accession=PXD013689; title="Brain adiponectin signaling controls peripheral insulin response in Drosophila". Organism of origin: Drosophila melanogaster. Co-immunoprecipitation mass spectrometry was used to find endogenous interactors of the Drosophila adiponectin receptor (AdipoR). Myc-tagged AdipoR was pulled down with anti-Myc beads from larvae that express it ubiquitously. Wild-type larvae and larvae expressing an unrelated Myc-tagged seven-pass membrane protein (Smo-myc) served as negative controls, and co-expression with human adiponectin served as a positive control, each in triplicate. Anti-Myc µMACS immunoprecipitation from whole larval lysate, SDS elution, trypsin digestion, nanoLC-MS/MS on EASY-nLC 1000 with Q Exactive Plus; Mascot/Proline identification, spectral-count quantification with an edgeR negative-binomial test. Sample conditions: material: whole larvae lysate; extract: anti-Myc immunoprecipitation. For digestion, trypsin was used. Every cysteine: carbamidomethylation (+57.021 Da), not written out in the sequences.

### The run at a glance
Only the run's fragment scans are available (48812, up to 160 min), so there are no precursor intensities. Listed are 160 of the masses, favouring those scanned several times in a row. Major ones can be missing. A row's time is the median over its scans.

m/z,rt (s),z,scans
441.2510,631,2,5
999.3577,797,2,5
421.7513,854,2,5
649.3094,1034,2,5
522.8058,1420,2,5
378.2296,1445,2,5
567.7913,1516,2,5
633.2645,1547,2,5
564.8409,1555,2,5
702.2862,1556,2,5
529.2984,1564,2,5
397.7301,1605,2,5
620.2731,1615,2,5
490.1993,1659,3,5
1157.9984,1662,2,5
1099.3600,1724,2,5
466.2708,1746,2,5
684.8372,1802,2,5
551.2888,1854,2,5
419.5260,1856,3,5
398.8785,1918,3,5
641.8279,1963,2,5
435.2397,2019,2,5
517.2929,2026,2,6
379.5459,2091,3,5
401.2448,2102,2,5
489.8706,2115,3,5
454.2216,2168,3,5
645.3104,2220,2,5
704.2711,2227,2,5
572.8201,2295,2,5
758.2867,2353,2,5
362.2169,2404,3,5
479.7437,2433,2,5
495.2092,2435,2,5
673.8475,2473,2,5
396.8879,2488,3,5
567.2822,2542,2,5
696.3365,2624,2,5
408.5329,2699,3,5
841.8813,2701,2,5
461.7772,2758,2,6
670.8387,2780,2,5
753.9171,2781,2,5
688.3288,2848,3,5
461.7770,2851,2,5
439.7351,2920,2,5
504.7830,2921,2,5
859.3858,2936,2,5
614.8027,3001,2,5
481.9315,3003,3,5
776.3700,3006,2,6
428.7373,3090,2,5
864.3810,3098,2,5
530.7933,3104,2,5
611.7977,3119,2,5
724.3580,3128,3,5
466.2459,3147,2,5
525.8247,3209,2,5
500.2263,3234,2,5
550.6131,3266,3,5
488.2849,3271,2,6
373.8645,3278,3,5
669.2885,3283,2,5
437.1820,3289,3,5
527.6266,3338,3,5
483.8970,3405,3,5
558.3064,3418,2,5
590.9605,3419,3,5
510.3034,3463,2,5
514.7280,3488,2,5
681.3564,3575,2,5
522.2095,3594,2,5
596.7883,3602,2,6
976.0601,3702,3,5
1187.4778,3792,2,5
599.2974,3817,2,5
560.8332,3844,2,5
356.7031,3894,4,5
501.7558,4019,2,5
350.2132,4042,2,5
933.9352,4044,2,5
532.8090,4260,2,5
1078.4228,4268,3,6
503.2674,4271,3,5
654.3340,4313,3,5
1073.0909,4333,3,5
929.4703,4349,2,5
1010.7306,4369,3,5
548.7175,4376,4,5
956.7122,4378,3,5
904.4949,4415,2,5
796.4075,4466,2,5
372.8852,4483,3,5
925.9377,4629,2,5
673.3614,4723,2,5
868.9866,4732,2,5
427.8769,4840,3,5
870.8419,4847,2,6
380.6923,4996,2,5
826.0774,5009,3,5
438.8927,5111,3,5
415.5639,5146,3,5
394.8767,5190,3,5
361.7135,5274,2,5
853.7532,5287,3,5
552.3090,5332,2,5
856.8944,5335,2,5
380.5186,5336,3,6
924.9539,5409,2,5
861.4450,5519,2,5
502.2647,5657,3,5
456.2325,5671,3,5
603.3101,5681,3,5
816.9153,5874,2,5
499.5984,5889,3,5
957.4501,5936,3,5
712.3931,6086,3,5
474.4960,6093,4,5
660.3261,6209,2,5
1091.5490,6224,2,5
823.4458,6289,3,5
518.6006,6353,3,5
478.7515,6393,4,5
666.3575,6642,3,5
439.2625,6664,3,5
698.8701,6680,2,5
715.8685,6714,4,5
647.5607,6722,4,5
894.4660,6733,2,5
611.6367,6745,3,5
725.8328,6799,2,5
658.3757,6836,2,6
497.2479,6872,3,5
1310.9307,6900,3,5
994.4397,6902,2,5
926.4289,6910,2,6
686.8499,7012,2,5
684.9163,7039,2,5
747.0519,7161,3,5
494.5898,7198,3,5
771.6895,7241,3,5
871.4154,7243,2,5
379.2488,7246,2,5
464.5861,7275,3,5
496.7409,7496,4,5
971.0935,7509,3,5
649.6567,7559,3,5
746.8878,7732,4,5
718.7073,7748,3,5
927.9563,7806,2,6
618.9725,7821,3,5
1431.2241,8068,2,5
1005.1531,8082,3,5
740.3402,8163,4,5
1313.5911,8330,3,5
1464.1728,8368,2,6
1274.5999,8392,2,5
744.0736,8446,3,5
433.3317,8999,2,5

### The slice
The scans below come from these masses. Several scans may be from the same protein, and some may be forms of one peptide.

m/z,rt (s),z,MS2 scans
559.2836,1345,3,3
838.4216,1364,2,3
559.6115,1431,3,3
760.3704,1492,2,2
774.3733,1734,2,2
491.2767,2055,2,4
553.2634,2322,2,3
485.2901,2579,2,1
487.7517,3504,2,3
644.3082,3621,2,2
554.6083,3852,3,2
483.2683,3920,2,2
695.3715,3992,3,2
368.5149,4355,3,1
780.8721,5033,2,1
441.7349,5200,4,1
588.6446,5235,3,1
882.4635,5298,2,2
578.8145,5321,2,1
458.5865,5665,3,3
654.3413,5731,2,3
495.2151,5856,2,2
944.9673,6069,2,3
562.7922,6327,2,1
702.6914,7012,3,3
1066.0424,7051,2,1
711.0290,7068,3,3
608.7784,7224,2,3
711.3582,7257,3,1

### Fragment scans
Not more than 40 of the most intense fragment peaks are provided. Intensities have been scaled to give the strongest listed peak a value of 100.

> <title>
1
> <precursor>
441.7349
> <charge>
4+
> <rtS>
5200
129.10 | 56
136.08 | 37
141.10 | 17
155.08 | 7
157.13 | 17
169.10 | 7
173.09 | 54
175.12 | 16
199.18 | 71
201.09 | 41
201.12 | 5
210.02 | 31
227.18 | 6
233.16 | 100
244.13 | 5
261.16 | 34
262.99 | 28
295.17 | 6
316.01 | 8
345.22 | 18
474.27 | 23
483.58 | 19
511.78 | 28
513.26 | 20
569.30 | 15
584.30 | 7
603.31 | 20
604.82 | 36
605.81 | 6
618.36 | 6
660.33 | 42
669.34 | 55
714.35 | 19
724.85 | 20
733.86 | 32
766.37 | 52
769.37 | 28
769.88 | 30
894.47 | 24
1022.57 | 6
Assignments: 175.12 (y1); 345.22 (y3); 474.27 (y4); 603.31 (y5); 766.37 (y6); 894.47 (y7); 1022.57 (y8); 511.78 (y8(2+)); 569.30 (y9(2+)); 604.82 (y10(2+)); 669.34 (y11(2+)); 733.86 (y12(2+)); 769.37 (y13(2+)); 513.26 (y13(3+)); 227.18 (b2); 660.33 (y11-H2O(2+)); 724.85 (y12-H2O(2+)); 199.18 (a2); 173.09 (int(AE-CO)); 201.09 (int(AE)); 244.13 (int(DK)); 136.08 (imm Y); 769.88 (y13(2+) iso1)
Interpretation: LIAEEADKKYEEVAR 0.99
Source protein: Isoform A of Tropomyosin-1, isoforms 9A/A/B (Tm1, P06754-2) (or a close relative)

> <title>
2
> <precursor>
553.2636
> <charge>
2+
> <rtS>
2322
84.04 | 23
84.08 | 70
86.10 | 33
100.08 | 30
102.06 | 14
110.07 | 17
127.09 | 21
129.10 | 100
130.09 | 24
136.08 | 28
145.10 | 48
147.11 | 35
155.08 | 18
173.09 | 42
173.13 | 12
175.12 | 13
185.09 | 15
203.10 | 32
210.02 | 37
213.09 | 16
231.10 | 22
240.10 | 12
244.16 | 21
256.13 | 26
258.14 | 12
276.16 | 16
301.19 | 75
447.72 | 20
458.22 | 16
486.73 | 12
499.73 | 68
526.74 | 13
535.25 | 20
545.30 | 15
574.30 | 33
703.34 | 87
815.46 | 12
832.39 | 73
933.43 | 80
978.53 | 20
Assignments: 147.11 (y1); 244.16 (y2); 301.19 (y3); 574.30 (y5); 703.34 (y6); 832.39 (y7); 933.43 (y8); 173.09 (b2); 129.10 (y1-H2O); 130.09 (y1-NH3); 458.22 (y8-H2O(2+)); 155.08 (b2-H2O); 256.13 (b3-H2O); 145.10 (a2); 185.09 (int(TT-H2O)); 203.10 (int(TT)); 213.09 (int(TE-H2O)); 231.10 (int(TE)); 84.04 (imm E-H2O); 84.08 (imm K-NH3); 86.10 (imm L/I); 102.06 (imm E)
Interpretation: ATTEECIGPK 0.99
Source protein: MIP05850p (lap-RB, C1C3H4)

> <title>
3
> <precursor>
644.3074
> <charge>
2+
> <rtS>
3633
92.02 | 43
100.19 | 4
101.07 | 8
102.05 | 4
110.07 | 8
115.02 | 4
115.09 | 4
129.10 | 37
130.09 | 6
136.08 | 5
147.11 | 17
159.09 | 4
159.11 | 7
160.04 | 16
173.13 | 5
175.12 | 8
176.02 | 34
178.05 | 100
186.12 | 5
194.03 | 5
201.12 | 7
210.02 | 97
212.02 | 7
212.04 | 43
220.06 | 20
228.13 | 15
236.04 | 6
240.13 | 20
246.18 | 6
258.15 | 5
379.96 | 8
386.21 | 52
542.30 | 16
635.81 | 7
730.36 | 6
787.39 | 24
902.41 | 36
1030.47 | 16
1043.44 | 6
Assignments: 175.12 (y1); 386.21 (y4); 542.30 (y6); 730.36 (y8); 787.39 (y9); 1030.47 (y11); 258.15 (b3); 902.41 (b10); 240.13 (b3-H2O); 101.07 (imm Q)
Interpretation: GTVQDGGMGVPGGR 0.90
Source protein: MIP05850p (lap-RB, C1C3H4)

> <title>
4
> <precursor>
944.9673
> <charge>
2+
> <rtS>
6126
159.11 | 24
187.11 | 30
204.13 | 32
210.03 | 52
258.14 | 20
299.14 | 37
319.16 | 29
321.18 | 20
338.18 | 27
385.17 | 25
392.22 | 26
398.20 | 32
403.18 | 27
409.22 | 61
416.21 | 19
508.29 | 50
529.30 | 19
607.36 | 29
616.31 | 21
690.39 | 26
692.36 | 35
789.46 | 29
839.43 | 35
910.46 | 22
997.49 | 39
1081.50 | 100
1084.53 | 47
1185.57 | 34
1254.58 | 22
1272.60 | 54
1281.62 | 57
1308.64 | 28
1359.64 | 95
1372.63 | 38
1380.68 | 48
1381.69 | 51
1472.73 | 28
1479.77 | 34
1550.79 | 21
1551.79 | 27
Assignments: 321.18 (y3); 392.22 (y4); 692.36 (y8); 839.43 (y9); 910.46 (y10); 997.49 (y11); 1084.53 (y12); 1185.57 (y13); 1272.60 (y14); 1359.64 (y15); 1472.73 (y16); 258.14 (b3); 416.21 (b5); 529.30 (b6); 1254.58 (y14-H2O); 398.20 (b5-H2O)
Interpretation: SAVSALSSTSSAFGTAAASSK via the M+1 peak 0.99
Source protein: MIP05850p (lap-RB, C1C3H4)

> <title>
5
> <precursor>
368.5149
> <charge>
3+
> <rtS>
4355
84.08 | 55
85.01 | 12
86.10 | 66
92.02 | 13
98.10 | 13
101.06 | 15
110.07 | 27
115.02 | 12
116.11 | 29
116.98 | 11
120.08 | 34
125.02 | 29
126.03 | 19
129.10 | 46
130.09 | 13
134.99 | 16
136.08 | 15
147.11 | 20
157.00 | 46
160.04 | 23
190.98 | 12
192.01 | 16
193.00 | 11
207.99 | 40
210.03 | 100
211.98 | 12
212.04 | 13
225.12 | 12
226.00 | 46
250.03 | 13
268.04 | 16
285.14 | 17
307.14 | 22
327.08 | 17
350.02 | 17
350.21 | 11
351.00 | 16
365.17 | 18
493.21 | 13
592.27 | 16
Assignments: 147.11 (y1); 307.14 (y2); 493.21 (y4); 592.27 (y5); 365.17 (y6(2+)); 129.10 (y1-H2O); 130.09 (y1-NH3); 84.08 (imm K-NH3); 86.10 (imm L/I); 110.07 (imm H); 120.08 (imm F)
Interpretation: NLFHVADCK 0.99
Source protein: Eukaryotic translation initiation factor 3 subunit B (eIF3b, Q0E940)

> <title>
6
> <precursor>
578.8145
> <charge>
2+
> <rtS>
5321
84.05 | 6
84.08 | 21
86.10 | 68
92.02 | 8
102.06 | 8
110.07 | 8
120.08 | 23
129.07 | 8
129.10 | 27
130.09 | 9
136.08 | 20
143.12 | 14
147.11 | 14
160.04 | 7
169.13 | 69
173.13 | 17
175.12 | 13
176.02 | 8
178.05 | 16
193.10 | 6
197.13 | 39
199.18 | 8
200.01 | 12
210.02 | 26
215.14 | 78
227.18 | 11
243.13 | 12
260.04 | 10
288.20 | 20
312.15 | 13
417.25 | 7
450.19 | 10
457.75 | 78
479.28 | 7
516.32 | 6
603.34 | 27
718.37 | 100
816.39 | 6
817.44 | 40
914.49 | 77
Assignments: 175.12 (y1); 288.20 (y2); 417.25 (y3); 516.32 (y4); 603.34 (y5); 718.37 (y6); 817.44 (y7); 914.49 (y8); 457.75 (y8(2+)); 243.13 (b2); 102.06 (a1); 215.14 (a2); 169.13 (int(PV-CO)); 197.13 (int(PV)); 312.15 (int(PVD)); 84.05 (imm E-H2O); 86.10 (imm L/I)
Interpretation: EIPVDSVEIR 0.99
Source protein: Eukaryotic translation initiation factor 3 subunit B (eIF3b, Q0E940)

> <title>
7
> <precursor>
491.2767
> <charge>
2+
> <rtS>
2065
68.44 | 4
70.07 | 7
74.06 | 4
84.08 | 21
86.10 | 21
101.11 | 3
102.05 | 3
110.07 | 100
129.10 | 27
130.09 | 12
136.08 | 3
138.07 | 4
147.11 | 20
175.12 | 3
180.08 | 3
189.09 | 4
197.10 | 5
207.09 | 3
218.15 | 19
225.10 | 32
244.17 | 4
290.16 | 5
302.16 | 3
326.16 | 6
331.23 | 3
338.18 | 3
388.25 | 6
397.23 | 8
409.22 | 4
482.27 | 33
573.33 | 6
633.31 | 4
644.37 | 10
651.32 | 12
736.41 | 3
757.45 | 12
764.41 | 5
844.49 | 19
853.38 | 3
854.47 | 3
Assignments: 147.11 (y1); 218.15 (y2); 331.23 (y3); 388.25 (y4); 573.33 (y6); 644.37 (y7); 757.45 (y8); 844.49 (y9); 225.10 (b2); 338.18 (b3); 409.22 (b4); 651.32 (b7); 326.16 (b7(2+)); 764.41 (b8); 129.10 (y1-H2O); 130.09 (y1-NH3); 207.09 (b2-H2O); 633.31 (b7-H2O); 197.10 (a2); 736.41 (a8); 482.27 (precursor-H2O(2+)); 84.08 (imm K-NH3); 86.10 (imm L/I); 101.11 (imm K); 110.07 (imm H)
Interpretation: HSLAGQGLAK 0.99
Source protein: MIP05850p (lap-RB, C1C3H4)

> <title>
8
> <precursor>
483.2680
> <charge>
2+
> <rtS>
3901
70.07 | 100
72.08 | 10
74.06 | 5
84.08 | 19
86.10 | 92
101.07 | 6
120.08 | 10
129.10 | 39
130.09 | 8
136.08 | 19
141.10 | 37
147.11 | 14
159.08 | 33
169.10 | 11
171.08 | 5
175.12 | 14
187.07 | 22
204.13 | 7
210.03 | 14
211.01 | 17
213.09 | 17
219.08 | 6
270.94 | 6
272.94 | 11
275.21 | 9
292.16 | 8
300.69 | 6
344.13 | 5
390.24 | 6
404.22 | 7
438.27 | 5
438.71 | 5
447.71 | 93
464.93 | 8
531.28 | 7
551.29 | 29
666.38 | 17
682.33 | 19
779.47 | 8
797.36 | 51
Assignments: 147.11 (y1); 275.21 (y2); 438.27 (y3); 666.38 (y5); 779.47 (y6); 390.24 (y6(2+)); 187.07 (b2); 129.10 (y1-H2O); 130.09 (y1-NH3); 159.08 (a2); 84.08 (imm K-NH3); 86.10 (imm L/I); 136.08 (imm Y)
Interpretation: DALDLYKK 0.99
Source protein: MIP05850p (lap-RB, C1C3H4)

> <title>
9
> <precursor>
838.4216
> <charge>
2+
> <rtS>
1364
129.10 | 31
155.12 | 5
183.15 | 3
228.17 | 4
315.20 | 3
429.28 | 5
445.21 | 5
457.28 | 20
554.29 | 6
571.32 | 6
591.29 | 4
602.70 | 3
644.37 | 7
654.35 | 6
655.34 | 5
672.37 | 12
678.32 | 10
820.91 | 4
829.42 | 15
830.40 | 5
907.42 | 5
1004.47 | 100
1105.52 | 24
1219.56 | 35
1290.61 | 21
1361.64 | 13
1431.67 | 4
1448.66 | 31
Assignments: 591.29 (y5); 678.32 (y6); 907.42 (y8); 1004.47 (y9); 1105.52 (y10); 1219.56 (y11); 1290.61 (y12); 1361.64 (y13); 1448.66 (y14); 228.17 (b2); 315.20 (b3); 457.28 (b5); 571.32 (b6); 672.37 (b7); 445.21 (y8-H2O(2+)); 1431.67 (y14-NH3); 554.29 (b6-NH3); 654.35 (b7-H2O); 655.34 (b7-NH3); 429.28 (a5); 644.37 (a7); 829.42 (precursor-H2O(2+))
Interpretation: KVSAANTPTQSSSNQR 0.99
Source protein: MIP05850p (lap-RB, C1C3H4)

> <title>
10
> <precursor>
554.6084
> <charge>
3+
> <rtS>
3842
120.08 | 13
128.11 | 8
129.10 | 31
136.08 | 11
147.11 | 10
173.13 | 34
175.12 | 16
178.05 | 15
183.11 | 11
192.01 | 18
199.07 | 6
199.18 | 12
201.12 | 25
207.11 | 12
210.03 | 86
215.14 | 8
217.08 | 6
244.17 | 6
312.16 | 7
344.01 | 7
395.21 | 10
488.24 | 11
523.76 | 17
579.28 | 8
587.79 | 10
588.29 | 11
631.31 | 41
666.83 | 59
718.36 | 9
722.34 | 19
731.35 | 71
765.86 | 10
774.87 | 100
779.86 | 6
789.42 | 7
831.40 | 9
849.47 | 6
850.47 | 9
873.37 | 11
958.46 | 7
Assignments: 175.12 (y1); 789.42 (y6); 395.21 (y6(2+)); 523.76 (y9(2+)); 587.79 (y10(2+)); 631.31 (y11(2+)); 666.83 (y12(2+)); 731.35 (y13(2+)); 774.87 (y14(2+)); 201.12 (b2); 958.46 (y8-NH3); 579.28 (y10-NH3(2+)); 722.34 (y13-H2O(2+)); 765.86 (y14-H2O(2+)); 183.11 (b2-H2O); 312.16 (b3-H2O); 173.13 (a2); 831.40 (precursor(2+)); 199.07 (int(SE-H2O)); 217.08 (int(SE)); 588.29 (y10(2+) iso1)
Interpretation: LSEASQAADESERIR 0.99
Source protein: Isoform A of Tropomyosin-1, isoforms 9A/A/B (Tm1, P06754-2) (or a close relative)

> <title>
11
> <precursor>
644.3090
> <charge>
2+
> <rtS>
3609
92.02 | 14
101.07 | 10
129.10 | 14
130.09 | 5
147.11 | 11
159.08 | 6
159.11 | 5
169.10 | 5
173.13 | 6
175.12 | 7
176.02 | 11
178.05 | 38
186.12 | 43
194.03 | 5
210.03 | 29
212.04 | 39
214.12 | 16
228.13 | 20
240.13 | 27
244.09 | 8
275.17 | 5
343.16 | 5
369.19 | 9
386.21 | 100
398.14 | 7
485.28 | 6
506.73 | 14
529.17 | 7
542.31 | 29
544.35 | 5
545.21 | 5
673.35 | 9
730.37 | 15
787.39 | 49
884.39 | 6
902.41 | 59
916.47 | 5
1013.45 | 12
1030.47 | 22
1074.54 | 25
The same precursor as scan 3 and at about the same time. Shared peaks include that scan's b10, y1, y4, y6, y8, y9 and y11.
Assignments: 175.12 (y1); 386.21 (y4); 485.28 (y5); 542.31 (y6); 673.35 (y7); 730.37 (y8); 787.39 (y9); 1030.47 (y11); 159.08 (b2); 902.41 (b10); 369.19 (y4-NH3); 1013.45 (y11-NH3); 506.73 (y11-H2O(2+)); 240.13 (b3-H2O); 884.39 (b10-H2O); 228.13 (int(VQ)); 244.09 (int(QD)); 343.16 (int(VQD)); 101.07 (imm Q)
Interpretation: GTVQDGGMGVPGGR 0.99
Source protein: MIP05850p (lap-RB, C1C3H4)

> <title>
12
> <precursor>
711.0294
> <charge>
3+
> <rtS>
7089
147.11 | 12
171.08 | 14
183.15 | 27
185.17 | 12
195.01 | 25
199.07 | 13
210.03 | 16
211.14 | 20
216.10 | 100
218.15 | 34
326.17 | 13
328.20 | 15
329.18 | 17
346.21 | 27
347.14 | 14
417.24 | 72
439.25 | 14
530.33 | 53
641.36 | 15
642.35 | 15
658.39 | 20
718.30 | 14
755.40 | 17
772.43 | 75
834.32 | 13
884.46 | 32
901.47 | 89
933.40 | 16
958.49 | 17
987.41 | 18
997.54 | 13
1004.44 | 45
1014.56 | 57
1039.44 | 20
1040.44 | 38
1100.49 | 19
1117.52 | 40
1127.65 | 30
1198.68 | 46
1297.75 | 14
Assignments: 147.11 (y1); 218.15 (y2); 346.21 (y3); 417.24 (y4); 530.33 (y5); 658.39 (y6); 772.43 (y7); 901.47 (y8); 1014.56 (y9); 1127.65 (y10); 1198.68 (y11); 1297.75 (y12); 958.49 (y17(2+)); 216.10 (b2); 347.14 (b3); 834.32 (b7); 933.40 (b8); 1004.44 (b9); 1117.52 (b10); 328.20 (y3-H2O); 329.18 (y3-NH3); 641.36 (y6-NH3); 755.40 (y7-NH3); 199.07 (b2-NH3); 987.41 (b9-NH3); 1100.49 (b10-NH3)
Interpretation: TNMEDDKVALLENQLAQAK 0.99
Source protein: Isoform A of Tropomyosin-1, isoforms 9A/A/B (Tm1, P06754-2) (or a close relative)

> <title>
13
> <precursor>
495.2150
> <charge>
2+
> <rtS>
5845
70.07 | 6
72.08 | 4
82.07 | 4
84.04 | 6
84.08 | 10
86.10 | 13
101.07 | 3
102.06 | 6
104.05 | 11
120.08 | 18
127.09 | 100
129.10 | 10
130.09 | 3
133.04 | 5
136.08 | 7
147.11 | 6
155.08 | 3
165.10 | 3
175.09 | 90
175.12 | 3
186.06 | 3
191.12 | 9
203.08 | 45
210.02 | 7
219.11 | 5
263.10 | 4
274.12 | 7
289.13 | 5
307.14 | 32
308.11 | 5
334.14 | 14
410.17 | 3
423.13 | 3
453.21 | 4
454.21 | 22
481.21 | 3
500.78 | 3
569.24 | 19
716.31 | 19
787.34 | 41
Assignments: 147.11 (y1); 307.14 (y2); 454.21 (y3); 569.24 (y4); 716.31 (y5); 787.34 (y6); 203.08 (b2); 274.12 (b3); 129.10 (y1-H2O); 130.09 (y1-NH3); 289.13 (y2-H2O); 175.09 (a2); 191.12 (int(AF-CO)); 219.11 (int(AF)); 263.10 (int(FD)); 308.11 (int(FC)); 334.14 (int(AFD)); 410.17 (int(FDF)); 423.13 (int(DFC)); 481.21 (int(AFDF)); 84.08 (imm K-NH3); 104.05 (imm M); 120.08 (imm F); 133.04 (imm C(cam))
Interpretation: AMAFDFCK 0.99
Source protein: MIP05850p (lap-RB, C1C3H4)

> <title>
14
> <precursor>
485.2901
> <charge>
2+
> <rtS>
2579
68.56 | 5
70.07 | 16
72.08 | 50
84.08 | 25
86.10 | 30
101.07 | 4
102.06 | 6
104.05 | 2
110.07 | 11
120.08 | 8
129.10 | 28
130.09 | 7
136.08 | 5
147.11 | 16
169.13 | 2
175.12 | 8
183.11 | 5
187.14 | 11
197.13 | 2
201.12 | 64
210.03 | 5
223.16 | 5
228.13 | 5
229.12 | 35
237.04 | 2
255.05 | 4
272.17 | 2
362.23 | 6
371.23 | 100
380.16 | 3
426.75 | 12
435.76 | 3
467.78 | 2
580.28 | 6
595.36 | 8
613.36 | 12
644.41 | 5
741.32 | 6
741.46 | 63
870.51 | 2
Assignments: 147.11 (y1); 644.41 (y5); 741.46 (y6); 371.23 (y6(2+)); 870.51 (y7); 435.76 (y7(2+)); 229.12 (b2); 129.10 (y1-H2O); 130.09 (y1-NH3); 362.23 (y6-H2O(2+)); 426.75 (y7-H2O(2+)); 201.12 (a2); 169.13 (int(PV-CO)); 197.13 (int(PV)); 595.36 (int(PVRLE)); 70.07 (imm P); 72.08 (imm V); 84.08 (imm K-NH3); 86.10 (imm L/I); 102.06 (imm E)
Interpretation: VEPVRLEK 0.95
Source protein: Eukaryotic translation initiation factor 3 subunit B (eIF3b, Q0E940)

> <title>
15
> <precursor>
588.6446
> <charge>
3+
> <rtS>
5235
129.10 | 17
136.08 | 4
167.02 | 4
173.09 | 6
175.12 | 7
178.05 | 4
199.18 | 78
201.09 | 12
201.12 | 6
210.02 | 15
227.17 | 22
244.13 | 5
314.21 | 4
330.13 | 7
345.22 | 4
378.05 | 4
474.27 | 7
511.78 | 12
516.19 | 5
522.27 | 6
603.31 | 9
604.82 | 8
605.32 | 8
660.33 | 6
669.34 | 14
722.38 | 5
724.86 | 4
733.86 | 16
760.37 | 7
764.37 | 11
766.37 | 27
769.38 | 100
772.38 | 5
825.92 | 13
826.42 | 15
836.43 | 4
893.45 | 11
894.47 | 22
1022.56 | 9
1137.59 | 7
Same neutral mass as scan 1, at another charge. Recurring here: that scan's y6, y7, y8, y8(2+), y10(2+), y11(2+), y12(2+) and y13(2+).
Assignments: 175.12 (y1); 345.22 (y3); 474.27 (y4); 603.31 (y5); 766.37 (y6); 894.47 (y7); 1022.56 (y8); 511.78 (y8(2+)); 1137.59 (y9); 604.82 (y10(2+)); 669.34 (y11(2+)); 733.86 (y12(2+)); 769.38 (y13(2+)); 825.92 (y14(2+)); 227.17 (b2); 660.33 (y11-H2O(2+)); 724.86 (y12-H2O(2+)); 760.37 (y13-H2O(2+)); 199.18 (a2); 173.09 (int(AE-CO)); 201.09 (int(AE)); 244.13 (int(DK)); 330.13 (int(AEE)); 136.08 (imm Y); 605.32 (y10(2+) iso1); 826.42 (y14(2+) iso1)
Interpretation: LIAEEADKKYEEVAR 0.99
Source protein: Isoform A of Tropomyosin-1, isoforms 9A/A/B (Tm1, P06754-2) (or a close relative)

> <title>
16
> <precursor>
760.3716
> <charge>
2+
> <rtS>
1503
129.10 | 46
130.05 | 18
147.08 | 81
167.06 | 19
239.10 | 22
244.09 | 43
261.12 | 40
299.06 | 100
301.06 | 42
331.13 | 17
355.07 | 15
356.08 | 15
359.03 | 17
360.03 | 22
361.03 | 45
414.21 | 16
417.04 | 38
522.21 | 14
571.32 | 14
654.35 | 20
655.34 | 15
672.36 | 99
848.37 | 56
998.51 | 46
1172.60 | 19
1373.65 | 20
Against scan 9, the neutral mass is about 156.10 Da lighter. Shared peaks include scan 9's b6 and b7. Moved by the same mass: scan 9's y6 to 522.21 (y5 here), y9 to 848.37 (y8 here).
Assignments: 147.08 (y1); 261.12 (y2); 522.21 (y5); 848.37 (y8); 571.32 (b6); 672.36 (b7); 998.51 (b10); 1172.60 (b12); 1373.65 (b14); 130.05 (y1-NH3); 244.09 (y2-NH3); 331.13 (y3-NH3); 654.35 (b7-H2O); 655.34 (b7-NH3)
Interpretation: KVSAANTPTQSSSNQ 0.90
Source protein: MIP05850p (lap-RB, C1C3H4)

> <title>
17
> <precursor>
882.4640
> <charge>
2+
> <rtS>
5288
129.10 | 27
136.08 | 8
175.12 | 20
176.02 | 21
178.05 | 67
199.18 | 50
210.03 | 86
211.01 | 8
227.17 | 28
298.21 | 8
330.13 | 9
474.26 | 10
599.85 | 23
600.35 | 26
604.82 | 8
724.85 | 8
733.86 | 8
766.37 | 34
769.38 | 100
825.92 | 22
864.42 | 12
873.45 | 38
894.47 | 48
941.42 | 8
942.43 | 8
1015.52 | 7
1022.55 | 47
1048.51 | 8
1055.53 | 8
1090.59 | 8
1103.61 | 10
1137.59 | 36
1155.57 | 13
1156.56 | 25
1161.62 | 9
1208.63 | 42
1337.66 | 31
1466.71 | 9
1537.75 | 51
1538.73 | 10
The same neutral mass as scan 15, at another charge. Shared peaks include scan 15's y6, y7, y8, y9, y10(2+), y12(2+), y13(2+) and y14(2+).
Assignments: 175.12 (y1); 474.26 (y4); 766.37 (y6); 894.47 (y7); 1022.55 (y8); 1137.59 (y9); 1208.63 (y10); 604.82 (y10(2+)); 1337.66 (y11); 1466.71 (y12); 733.86 (y12(2+)); 1537.75 (y13); 769.38 (y13(2+)); 825.92 (y14(2+)); 227.17 (b2); 298.21 (b3); 1161.62 (b10); 724.85 (y12-H2O(2+)); 199.18 (a2); 873.45 (precursor-H2O(2+)); 330.13 (int(AEE)); 136.08 (imm Y)
Interpretation: LIAEEADKKYEEVAR 0.99
Source protein: Isoform A of Tropomyosin-1, isoforms 9A/A/B (Tm1, P06754-2) (or a close relative)

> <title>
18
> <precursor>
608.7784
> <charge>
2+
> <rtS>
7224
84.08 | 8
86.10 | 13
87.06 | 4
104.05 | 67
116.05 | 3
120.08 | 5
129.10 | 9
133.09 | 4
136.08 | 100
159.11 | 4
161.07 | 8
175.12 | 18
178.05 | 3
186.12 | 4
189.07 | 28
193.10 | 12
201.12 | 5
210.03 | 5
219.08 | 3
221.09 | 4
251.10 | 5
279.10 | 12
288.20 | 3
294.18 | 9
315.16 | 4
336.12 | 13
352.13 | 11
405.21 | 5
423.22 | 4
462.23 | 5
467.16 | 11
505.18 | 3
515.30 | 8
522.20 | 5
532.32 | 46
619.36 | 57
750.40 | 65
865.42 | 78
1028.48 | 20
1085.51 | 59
Assignments: 175.12 (y1); 288.20 (y2); 532.32 (y4); 619.36 (y5); 750.40 (y6); 865.42 (y7); 1028.48 (y8); 1085.51 (y9); 189.07 (b2); 352.13 (b3); 467.16 (b4); 515.30 (y4-NH3); 161.07 (a2); 193.10 (int(GY-CO)); 219.08 (int(MS)); 221.09 (int(GY)); 251.10 (int(YD-CO)); 279.10 (int(YD)); 336.12 (int(GYD)); 86.10 (imm L/I); 104.05 (imm M); 120.08 (imm F); 136.08 (imm Y)
Interpretation: MGYDMSPFIR 0.99
Source protein: MIP05850p (lap-RB, C1C3H4)

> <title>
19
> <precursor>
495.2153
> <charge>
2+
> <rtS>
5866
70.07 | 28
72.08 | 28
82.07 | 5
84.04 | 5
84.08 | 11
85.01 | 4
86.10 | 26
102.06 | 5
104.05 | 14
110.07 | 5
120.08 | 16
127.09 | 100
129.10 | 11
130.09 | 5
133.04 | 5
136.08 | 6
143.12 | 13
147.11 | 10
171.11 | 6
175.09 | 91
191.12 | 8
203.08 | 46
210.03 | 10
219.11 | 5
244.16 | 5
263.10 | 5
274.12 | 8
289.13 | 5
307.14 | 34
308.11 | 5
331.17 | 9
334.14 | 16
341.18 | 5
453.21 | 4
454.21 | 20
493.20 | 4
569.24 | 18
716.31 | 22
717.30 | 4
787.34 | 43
The same precursor as scan 13 and at about the same time. Shared peaks include scan 13's b2, b3, y1, y2, y3, y4, y5 and y6.
Assignments: 147.11 (y1); 307.14 (y2); 454.21 (y3); 569.24 (y4); 716.31 (y5); 787.34 (y6); 203.08 (b2); 274.12 (b3); 129.10 (y1-H2O); 130.09 (y1-NH3); 289.13 (y2-H2O); 175.09 (a2); 191.12 (int(AF-CO)); 219.11 (int(AF)); 263.10 (int(FD)); 308.11 (int(FC)); 334.14 (int(AFD)); 84.08 (imm K-NH3); 104.05 (imm M); 120.08 (imm F); 133.04 (imm C(cam))
Interpretation: AMAFDFCK 0.99
Source protein: MIP05850p (lap-RB, C1C3H4)

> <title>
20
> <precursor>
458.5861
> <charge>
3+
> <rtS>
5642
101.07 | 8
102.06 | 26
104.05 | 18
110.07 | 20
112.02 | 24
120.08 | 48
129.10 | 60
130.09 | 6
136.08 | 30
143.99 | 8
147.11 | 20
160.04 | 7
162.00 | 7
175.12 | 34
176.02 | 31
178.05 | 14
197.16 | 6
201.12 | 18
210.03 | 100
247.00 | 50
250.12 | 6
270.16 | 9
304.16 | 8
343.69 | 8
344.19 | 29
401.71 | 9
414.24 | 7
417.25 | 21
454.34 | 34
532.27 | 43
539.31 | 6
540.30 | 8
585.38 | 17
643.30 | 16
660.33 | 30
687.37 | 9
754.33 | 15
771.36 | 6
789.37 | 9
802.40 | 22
Assignments: 175.12 (y1); 304.16 (y2); 417.25 (y3); 532.27 (y4); 660.33 (y5); 789.37 (y6); 454.34 (b4); 585.38 (b5); 643.30 (y5-NH3); 771.36 (y6-H2O); 687.37 (precursor(2+)); 101.07 (imm Q); 102.06 (imm E); 104.05 (imm M)
Interpretation: KLVLMEQDLER 0.99
Source protein: Isoform A of Tropomyosin-1, isoforms 9A/A/B (Tm1, P06754-2) (or a close relative)

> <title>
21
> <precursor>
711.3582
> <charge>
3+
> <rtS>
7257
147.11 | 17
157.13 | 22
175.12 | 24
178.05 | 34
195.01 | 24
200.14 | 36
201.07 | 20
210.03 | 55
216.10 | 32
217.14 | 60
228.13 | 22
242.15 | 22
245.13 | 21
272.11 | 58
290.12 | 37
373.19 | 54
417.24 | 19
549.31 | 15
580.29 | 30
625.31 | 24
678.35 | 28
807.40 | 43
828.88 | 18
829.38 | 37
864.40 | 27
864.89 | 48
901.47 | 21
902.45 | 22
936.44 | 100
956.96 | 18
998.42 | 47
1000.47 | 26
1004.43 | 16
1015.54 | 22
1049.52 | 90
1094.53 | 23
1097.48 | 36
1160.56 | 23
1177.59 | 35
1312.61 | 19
Compared with scan 12, the neutral mass is about 0.99 Da heavier. The peaks in common include scan 12's b2, b9, y1 and y4. Shifted by that mass: that scan's y8 to 902.45, y9 to 1015.54.
Assignments: 147.11 (y1); 417.24 (y4); 902.45 (y8); 1015.54 (y9); 216.10 (b2); 1004.43 (b9); 200.14 (y2-H2O)
Interpretation: TNMEDDKVALLEN[Deamidated]QLAQAK 0.70; alternatively TNMEDDKVALLENQ[Deamidated]LAQAK 0.10; alternatively something else 0.20
Localization is not certain.
Source protein: Isoform A of Tropomyosin-1, isoforms 9A/A/B (Tm1, P06754-2) (or a close relative), if the peptide is right

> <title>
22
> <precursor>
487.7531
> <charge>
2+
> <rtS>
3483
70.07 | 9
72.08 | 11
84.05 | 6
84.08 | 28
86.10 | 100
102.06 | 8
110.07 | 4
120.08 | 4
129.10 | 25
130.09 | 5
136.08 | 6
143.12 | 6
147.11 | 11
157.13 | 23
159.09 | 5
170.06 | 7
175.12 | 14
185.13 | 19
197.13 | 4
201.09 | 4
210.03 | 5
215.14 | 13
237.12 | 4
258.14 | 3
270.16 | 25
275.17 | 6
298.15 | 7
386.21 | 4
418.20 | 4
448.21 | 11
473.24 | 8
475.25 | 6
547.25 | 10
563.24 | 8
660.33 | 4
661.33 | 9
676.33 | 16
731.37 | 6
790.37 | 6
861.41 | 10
Assignments: 147.11 (y1); 275.17 (y2); 475.25 (y4); 661.33 (y5); 790.37 (y6); 861.41 (y7); 185.13 (b2); 129.10 (y1-H2O); 130.09 (y1-NH3); 258.14 (y2-NH3); 386.21 (y3-H2O); 157.13 (a2); 201.09 (int(AE)); 84.05 (imm E-H2O); 84.08 (imm K-NH3); 86.10 (imm L/I); 102.06 (imm E); 159.09 (imm W)
Interpretation: IAEWAEQK 0.99
Source protein: Eukaryotic translation initiation factor 3 subunit B (eIF3b, Q0E940)

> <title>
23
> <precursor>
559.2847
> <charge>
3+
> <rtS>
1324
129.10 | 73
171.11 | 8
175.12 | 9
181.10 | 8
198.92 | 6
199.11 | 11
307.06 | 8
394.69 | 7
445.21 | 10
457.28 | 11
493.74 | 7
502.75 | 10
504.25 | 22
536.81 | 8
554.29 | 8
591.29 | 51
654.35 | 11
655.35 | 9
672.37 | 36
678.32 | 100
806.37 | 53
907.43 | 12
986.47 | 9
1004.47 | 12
The same neutral mass as scan 9, at another charge. Shared peaks include scan 9's b5, b7, y5, y6, y8 and y9.
Assignments: 175.12 (y1); 504.25 (y4); 591.29 (y5); 678.32 (y6); 806.37 (y7); 907.43 (y8); 1004.47 (y9); 502.75 (y9(2+)); 457.28 (b5); 672.37 (b7); 394.69 (y7-H2O(2+)); 445.21 (y8-H2O(2+)); 986.47 (y9-H2O); 493.74 (y9-H2O(2+)); 554.29 (b6-NH3); 654.35 (b7-H2O); 655.35 (b7-NH3); 171.11 (int(TP-CO)); 181.10 (int(TP-H2O)); 199.11 (int(TP))
Interpretation: KVSAANTPTQSSSNQR 0.99
Source protein: MIP05850p (lap-RB, C1C3H4)

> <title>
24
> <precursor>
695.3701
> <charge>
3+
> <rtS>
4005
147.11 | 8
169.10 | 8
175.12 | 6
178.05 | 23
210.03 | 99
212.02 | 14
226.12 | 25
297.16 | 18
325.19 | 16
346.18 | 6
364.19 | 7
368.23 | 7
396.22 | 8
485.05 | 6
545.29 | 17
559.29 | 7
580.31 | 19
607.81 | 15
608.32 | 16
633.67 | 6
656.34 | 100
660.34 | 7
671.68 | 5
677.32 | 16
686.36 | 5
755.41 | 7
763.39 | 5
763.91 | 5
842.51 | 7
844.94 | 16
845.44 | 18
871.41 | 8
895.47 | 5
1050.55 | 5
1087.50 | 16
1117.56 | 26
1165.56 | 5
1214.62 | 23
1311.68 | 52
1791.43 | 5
Assignments: none
Interpretation: no reliable match

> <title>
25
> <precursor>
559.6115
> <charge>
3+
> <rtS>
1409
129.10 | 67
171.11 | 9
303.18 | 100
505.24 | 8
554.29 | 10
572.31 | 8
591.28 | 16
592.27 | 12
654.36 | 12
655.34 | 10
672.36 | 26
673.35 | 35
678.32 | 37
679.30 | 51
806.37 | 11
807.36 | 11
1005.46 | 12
Against scan 23, the neutral mass is about 0.98 Da heavier. The peaks in common include that scan's b7. Shifted by that mass: scan 23's y4 to 505.24, y5 to 592.27, y6 to 679.30, y7 to 807.36, y9 to 1005.46.
Assignments: 303.18 (y2); 505.24 (y4); 592.27 (y5); 679.30 (y6); 807.36 (y7); 1005.46 (y9); 672.36 (b7); 554.29 (b6-NH3); 654.36 (b7-H2O); 655.34 (b7-NH3)
Interpretation: KVSAANTPTQSSSN[Deamidated]QR 0.90
Source protein: MIP05850p (lap-RB, C1C3H4)

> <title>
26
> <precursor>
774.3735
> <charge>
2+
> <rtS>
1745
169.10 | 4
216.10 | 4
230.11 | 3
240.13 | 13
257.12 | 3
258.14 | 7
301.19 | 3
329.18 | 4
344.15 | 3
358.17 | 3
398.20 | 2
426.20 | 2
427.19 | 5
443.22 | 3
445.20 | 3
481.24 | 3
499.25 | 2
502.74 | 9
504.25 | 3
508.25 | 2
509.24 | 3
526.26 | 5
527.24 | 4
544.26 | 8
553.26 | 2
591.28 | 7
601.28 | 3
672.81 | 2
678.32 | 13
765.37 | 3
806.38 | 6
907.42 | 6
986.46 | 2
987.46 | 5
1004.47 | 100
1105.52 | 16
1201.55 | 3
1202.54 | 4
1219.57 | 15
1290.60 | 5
Relative to scan 9, this peptide measures about 128.10 Da lighter. Recurring here: scan 9's y5, y6, y8, y9, y10, y11 and y12. Shifted by that mass: scan 9's b5 to 329.18 (b4 here), b6 to 443.22 (b5 here).
Assignments: 504.25 (y4); 591.28 (y5); 678.32 (y6); 806.38 (y7); 907.42 (y8); 1004.47 (y9); 502.74 (y9(2+)); 1105.52 (y10); 553.26 (y10(2+)); 1219.57 (y11); 1290.60 (y12); 258.14 (b3); 329.18 (b4); 443.22 (b5); 986.46 (y9-H2O); 987.46 (y9-NH3); 1201.55 (y11-H2O); 1202.54 (y11-NH3); 601.28 (y11-H2O(2+)); 672.81 (y13-NH3(2+)); 169.10 (b2-H2O); 240.13 (b3-H2O); 426.20 (b5-NH3); 526.26 (b6-H2O); 527.24 (b6-NH3); 301.19 (a4); 765.37 (precursor-H2O(2+)); 216.10 (int(NT)); 230.11 (int(TQ)); 257.12 (int(AAN)); 344.15 (int(SAAN)); 358.17 (int(AANT))
Interpretation: VSAANTPTQSSSNQR 0.99
Source protein: MIP05850p (lap-RB, C1C3H4)

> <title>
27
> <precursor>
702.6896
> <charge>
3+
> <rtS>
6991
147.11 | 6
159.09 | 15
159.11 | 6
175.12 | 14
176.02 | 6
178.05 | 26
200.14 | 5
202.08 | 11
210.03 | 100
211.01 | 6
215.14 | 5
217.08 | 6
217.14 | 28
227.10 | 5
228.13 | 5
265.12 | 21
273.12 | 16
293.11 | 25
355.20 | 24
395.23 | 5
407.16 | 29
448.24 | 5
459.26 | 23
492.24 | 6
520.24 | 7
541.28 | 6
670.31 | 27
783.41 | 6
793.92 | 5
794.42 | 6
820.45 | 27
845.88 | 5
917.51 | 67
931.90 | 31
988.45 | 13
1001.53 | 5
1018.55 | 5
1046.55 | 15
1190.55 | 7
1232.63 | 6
Assignments: 147.11 (y1); 395.23 (y3); 820.45 (y7); 917.51 (y8); 459.26 (y8(2+)); 1046.55 (y9); 1232.63 (y10); 793.92 (y13(2+)); 293.11 (b2); 407.16 (b3); 520.24 (b4); 265.12 (a2); 492.24 (a4); 355.20 (int(PEK)); 541.28 (int(PEKW)); 159.09 (imm W); 794.42 (y13(2+) iso1)
Interpretation: YENIPEKWEPPTVQTFK 0.99
Source protein: Eukaryotic translation initiation factor 3 subunit B (eIF3b, Q0E940)

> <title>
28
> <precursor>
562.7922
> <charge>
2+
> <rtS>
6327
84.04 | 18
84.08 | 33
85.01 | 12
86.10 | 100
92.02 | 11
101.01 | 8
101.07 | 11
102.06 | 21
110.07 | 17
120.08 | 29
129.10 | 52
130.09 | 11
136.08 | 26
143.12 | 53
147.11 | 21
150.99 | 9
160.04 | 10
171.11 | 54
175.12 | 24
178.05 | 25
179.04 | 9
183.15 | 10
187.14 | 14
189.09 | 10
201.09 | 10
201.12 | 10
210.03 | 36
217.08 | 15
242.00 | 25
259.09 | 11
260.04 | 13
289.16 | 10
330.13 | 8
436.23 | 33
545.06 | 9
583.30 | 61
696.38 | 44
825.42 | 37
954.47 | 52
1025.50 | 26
Assignments: 175.12 (y1); 289.16 (y2); 436.23 (y3); 583.30 (y4); 696.38 (y5); 825.42 (y6); 954.47 (y7); 1025.50 (y8); 171.11 (b2); 143.12 (a2); 201.09 (int(AE)); 259.09 (int(EE)); 330.13 (int(AEE)); 84.04 (imm E-H2O); 86.10 (imm L/I); 102.06 (imm E); 120.08 (imm F)
Interpretation: VAEELFFNR 0.99
Source protein: AFG3 like matrix AAA peptidase subunit 2, isoform A (Afg3l2, Q8T4G5)

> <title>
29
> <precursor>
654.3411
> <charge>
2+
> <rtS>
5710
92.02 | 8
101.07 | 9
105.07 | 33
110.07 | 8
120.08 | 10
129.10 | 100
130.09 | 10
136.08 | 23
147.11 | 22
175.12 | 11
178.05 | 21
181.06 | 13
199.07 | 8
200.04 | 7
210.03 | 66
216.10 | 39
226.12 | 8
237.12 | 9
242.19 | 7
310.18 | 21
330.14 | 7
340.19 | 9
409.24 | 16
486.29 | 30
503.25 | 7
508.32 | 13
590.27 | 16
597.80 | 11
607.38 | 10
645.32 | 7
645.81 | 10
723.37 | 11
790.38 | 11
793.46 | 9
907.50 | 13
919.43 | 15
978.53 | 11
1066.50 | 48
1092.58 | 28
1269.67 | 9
Assignments: 147.11 (y1); 310.18 (y2); 409.24 (y3); 607.38 (y5); 793.46 (y6); 907.50 (y7); 978.53 (y8); 1092.58 (y9); 216.10 (b2); 330.14 (b3); 129.10 (y1-H2O); 130.09 (y1-NH3); 199.07 (b2-NH3); 101.07 (imm Q); 136.08 (imm Y)
Interpretation: SQNANWVVVYK 0.99
Source protein: MIP05850p (lap-RB, C1C3H4)

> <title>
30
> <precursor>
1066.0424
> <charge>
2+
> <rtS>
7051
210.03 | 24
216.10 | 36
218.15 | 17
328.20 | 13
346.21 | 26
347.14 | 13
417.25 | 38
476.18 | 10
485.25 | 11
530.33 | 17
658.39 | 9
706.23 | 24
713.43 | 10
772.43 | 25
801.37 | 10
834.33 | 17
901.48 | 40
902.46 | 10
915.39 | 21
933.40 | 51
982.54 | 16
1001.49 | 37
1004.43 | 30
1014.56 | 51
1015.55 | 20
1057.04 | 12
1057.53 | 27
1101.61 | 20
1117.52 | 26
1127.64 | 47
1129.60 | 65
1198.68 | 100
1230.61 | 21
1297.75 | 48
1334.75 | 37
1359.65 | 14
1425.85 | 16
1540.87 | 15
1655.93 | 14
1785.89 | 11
Same neutral mass as scan 12, at another charge. Shared peaks include that scan's y5, y6, y7, y8, y9, y10, y11 and y12.
Assignments: 218.15 (y2); 346.21 (y3); 417.25 (y4); 530.33 (y5); 658.39 (y6); 772.43 (y7); 901.48 (y8); 1014.56 (y9); 1127.64 (y10); 1198.68 (y11); 1297.75 (y12); 1425.85 (y13); 713.43 (y13(2+)); 1540.87 (y14); 216.10 (b2); 347.14 (b3); 476.18 (b4); 706.23 (b6); 834.33 (b7); 933.40 (b8); 1004.43 (b9); 1117.52 (b10); 1230.61 (b11); 1359.65 (b12); 801.37 (b14(2+)); 328.20 (y3-H2O); 915.39 (b8-H2O); 1057.04 (precursor-H2O(2+)); 1057.53 (precursor-NH3(2+))
Interpretation: TNMEDDKVALLENQLAQAK 0.99
Source protein: Isoform A of Tropomyosin-1, isoforms 9A/A/B (Tm1, P06754-2) (or a close relative)

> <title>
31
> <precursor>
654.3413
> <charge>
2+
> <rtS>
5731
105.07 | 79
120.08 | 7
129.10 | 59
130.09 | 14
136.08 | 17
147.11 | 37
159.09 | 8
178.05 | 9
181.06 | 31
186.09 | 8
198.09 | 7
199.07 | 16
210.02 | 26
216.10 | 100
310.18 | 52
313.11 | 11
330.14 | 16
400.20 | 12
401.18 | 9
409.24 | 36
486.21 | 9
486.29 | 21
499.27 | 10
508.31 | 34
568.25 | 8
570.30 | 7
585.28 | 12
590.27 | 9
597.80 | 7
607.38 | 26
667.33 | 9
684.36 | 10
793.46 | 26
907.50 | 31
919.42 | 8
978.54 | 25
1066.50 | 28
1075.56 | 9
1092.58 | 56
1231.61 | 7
Same precursor as scan 29 and at about the same time. The peaks in common include scan 29's y1, y2, y3, y5, y6, y7, y8 and y9.
Assignments: 147.11 (y1); 310.18 (y2); 409.24 (y3); 508.31 (y4); 607.38 (y5); 793.46 (y6); 907.50 (y7); 978.54 (y8); 1092.58 (y9); 216.10 (b2); 330.14 (b3); 401.18 (b4); 129.10 (y1-H2O); 130.09 (y1-NH3); 1075.56 (y9-NH3); 198.09 (b2-H2O); 199.07 (b2-NH3); 313.11 (b3-NH3); 186.09 (int(NA)); 400.20 (int(NWV)); 486.21 (int(NANW)); 136.08 (imm Y); 159.09 (imm W)
Interpretation: SQNANWVVVYK 0.99
Source protein: MIP05850p (lap-RB, C1C3H4)

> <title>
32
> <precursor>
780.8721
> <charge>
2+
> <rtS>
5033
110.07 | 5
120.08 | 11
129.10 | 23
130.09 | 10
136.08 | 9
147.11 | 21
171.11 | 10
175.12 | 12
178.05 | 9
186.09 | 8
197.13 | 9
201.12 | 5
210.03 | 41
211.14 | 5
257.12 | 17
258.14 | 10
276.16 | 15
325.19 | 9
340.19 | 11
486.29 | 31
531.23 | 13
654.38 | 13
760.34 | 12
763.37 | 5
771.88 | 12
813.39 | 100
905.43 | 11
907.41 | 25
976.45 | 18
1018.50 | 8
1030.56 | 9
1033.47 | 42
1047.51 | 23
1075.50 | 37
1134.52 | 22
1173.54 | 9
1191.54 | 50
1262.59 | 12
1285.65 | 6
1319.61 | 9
Assignments: 175.12 (y1); 813.39 (y6); 976.45 (y7); 1033.47 (y8); 1134.52 (y9); 1191.54 (y10); 1262.59 (y11); 1319.61 (y12); 171.11 (b2); 1173.54 (y10-H2O); 186.09 (int(GAG)); 257.12 (int(GAGA)); 136.08 (imm Y)
Interpretation: LGAGAGTGYPYYNTR 0.99
Source protein: Uncharacterized protein, isoform B (Dmel\CG2157, X2JEE5)

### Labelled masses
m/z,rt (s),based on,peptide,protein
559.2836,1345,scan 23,KVSAANTPTQSSSNQR,lap-RB
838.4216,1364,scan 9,KVSAANTPTQSSSNQR,lap-RB
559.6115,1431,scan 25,KVSAANTPTQSSSN[Deamidated]QR,lap-RB
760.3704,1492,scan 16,KVSAANTPTQSSSNQ,lap-RB
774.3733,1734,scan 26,VSAANTPTQSSSNQR,lap-RB
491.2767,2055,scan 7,HSLAGQGLAK,lap-RB
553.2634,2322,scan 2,ATTEECIGPK,lap-RB
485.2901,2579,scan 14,VEPVRLEK,eIF3b
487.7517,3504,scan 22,IAEWAEQK,eIF3b
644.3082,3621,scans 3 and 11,GTVQDGGMGVPGGR,lap-RB
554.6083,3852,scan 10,LSEASQAADESERIR,Tm1 (or a close relative)
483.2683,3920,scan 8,DALDLYKK,lap-RB
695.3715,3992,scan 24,no label,-
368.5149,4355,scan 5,NLFHVADCK,eIF3b
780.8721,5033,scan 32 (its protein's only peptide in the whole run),LGAGAGTGYPYYNTR,"Uncharacterized protein, isoform B (X2JEE5) (rests on one peptide)"
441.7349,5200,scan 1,LIAEEADKKYEEVAR,Tm1 (or a close relative)
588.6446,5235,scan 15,LIAEEADKKYEEVAR,Tm1 (or a close relative)
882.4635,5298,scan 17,LIAEEADKKYEEVAR,Tm1 (or a close relative)
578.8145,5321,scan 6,EIPVDSVEIR,eIF3b
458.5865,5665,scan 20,KLVLMEQDLER,Tm1 (or a close relative)
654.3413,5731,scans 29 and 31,SQNANWVVVYK,lap-RB
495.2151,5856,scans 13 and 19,AMAFDFCK,lap-RB
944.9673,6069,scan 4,SAVSALSSTSSAFGTAAASSK via the M+1 peak,lap-RB
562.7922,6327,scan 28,VAEELFFNR,Afg3l2
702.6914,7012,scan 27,YENIPEKWEPPTVQTFK,eIF3b
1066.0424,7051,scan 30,TNMEDDKVALLENQLAQAK,Tm1 (or a close relative)
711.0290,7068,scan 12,TNMEDDKVALLENQLAQAK,Tm1 (or a close relative)
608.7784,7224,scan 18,MGYDMSPFIR,lap-RB
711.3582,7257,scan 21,TNMEDDKVALLEN[Deamidated]QLAQAK (uncertain),"Tm1 (or a close relative), if the peptide is right"

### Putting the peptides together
- Scans 1, 10, 12, 15, 17, 20 and 30: 4 peptides of Isoform A of Tropomyosin-1, isoforms 9A/A/B (Tm1, P06754-2). These scans cover residues 81-95 and 102-146 of its 252 residues. Each could also come from a close relative. Scan 21 may belong here too.
- Scans 2, 3, 4, 7, 8, 9, 11, 13, 16, 18, 19, 23, 25, 26, 29 and 31: 11 peptides of MIP05850p (lap-RB, C1C3H4). These scans cover residues 11-20, 25-34, 63-73, 109-132, 147-154, 240-247, 297-312 and 316-336 of its 752 residues.
- Scans 5, 6, 14, 22 and 27: 5 peptides of Eukaryotic translation initiation factor 3 subunit B (eIF3b, Q0E940). These scans cover residues 67-74, 145-161, 380-388, 435-444 and 646-653 of its 690 residues.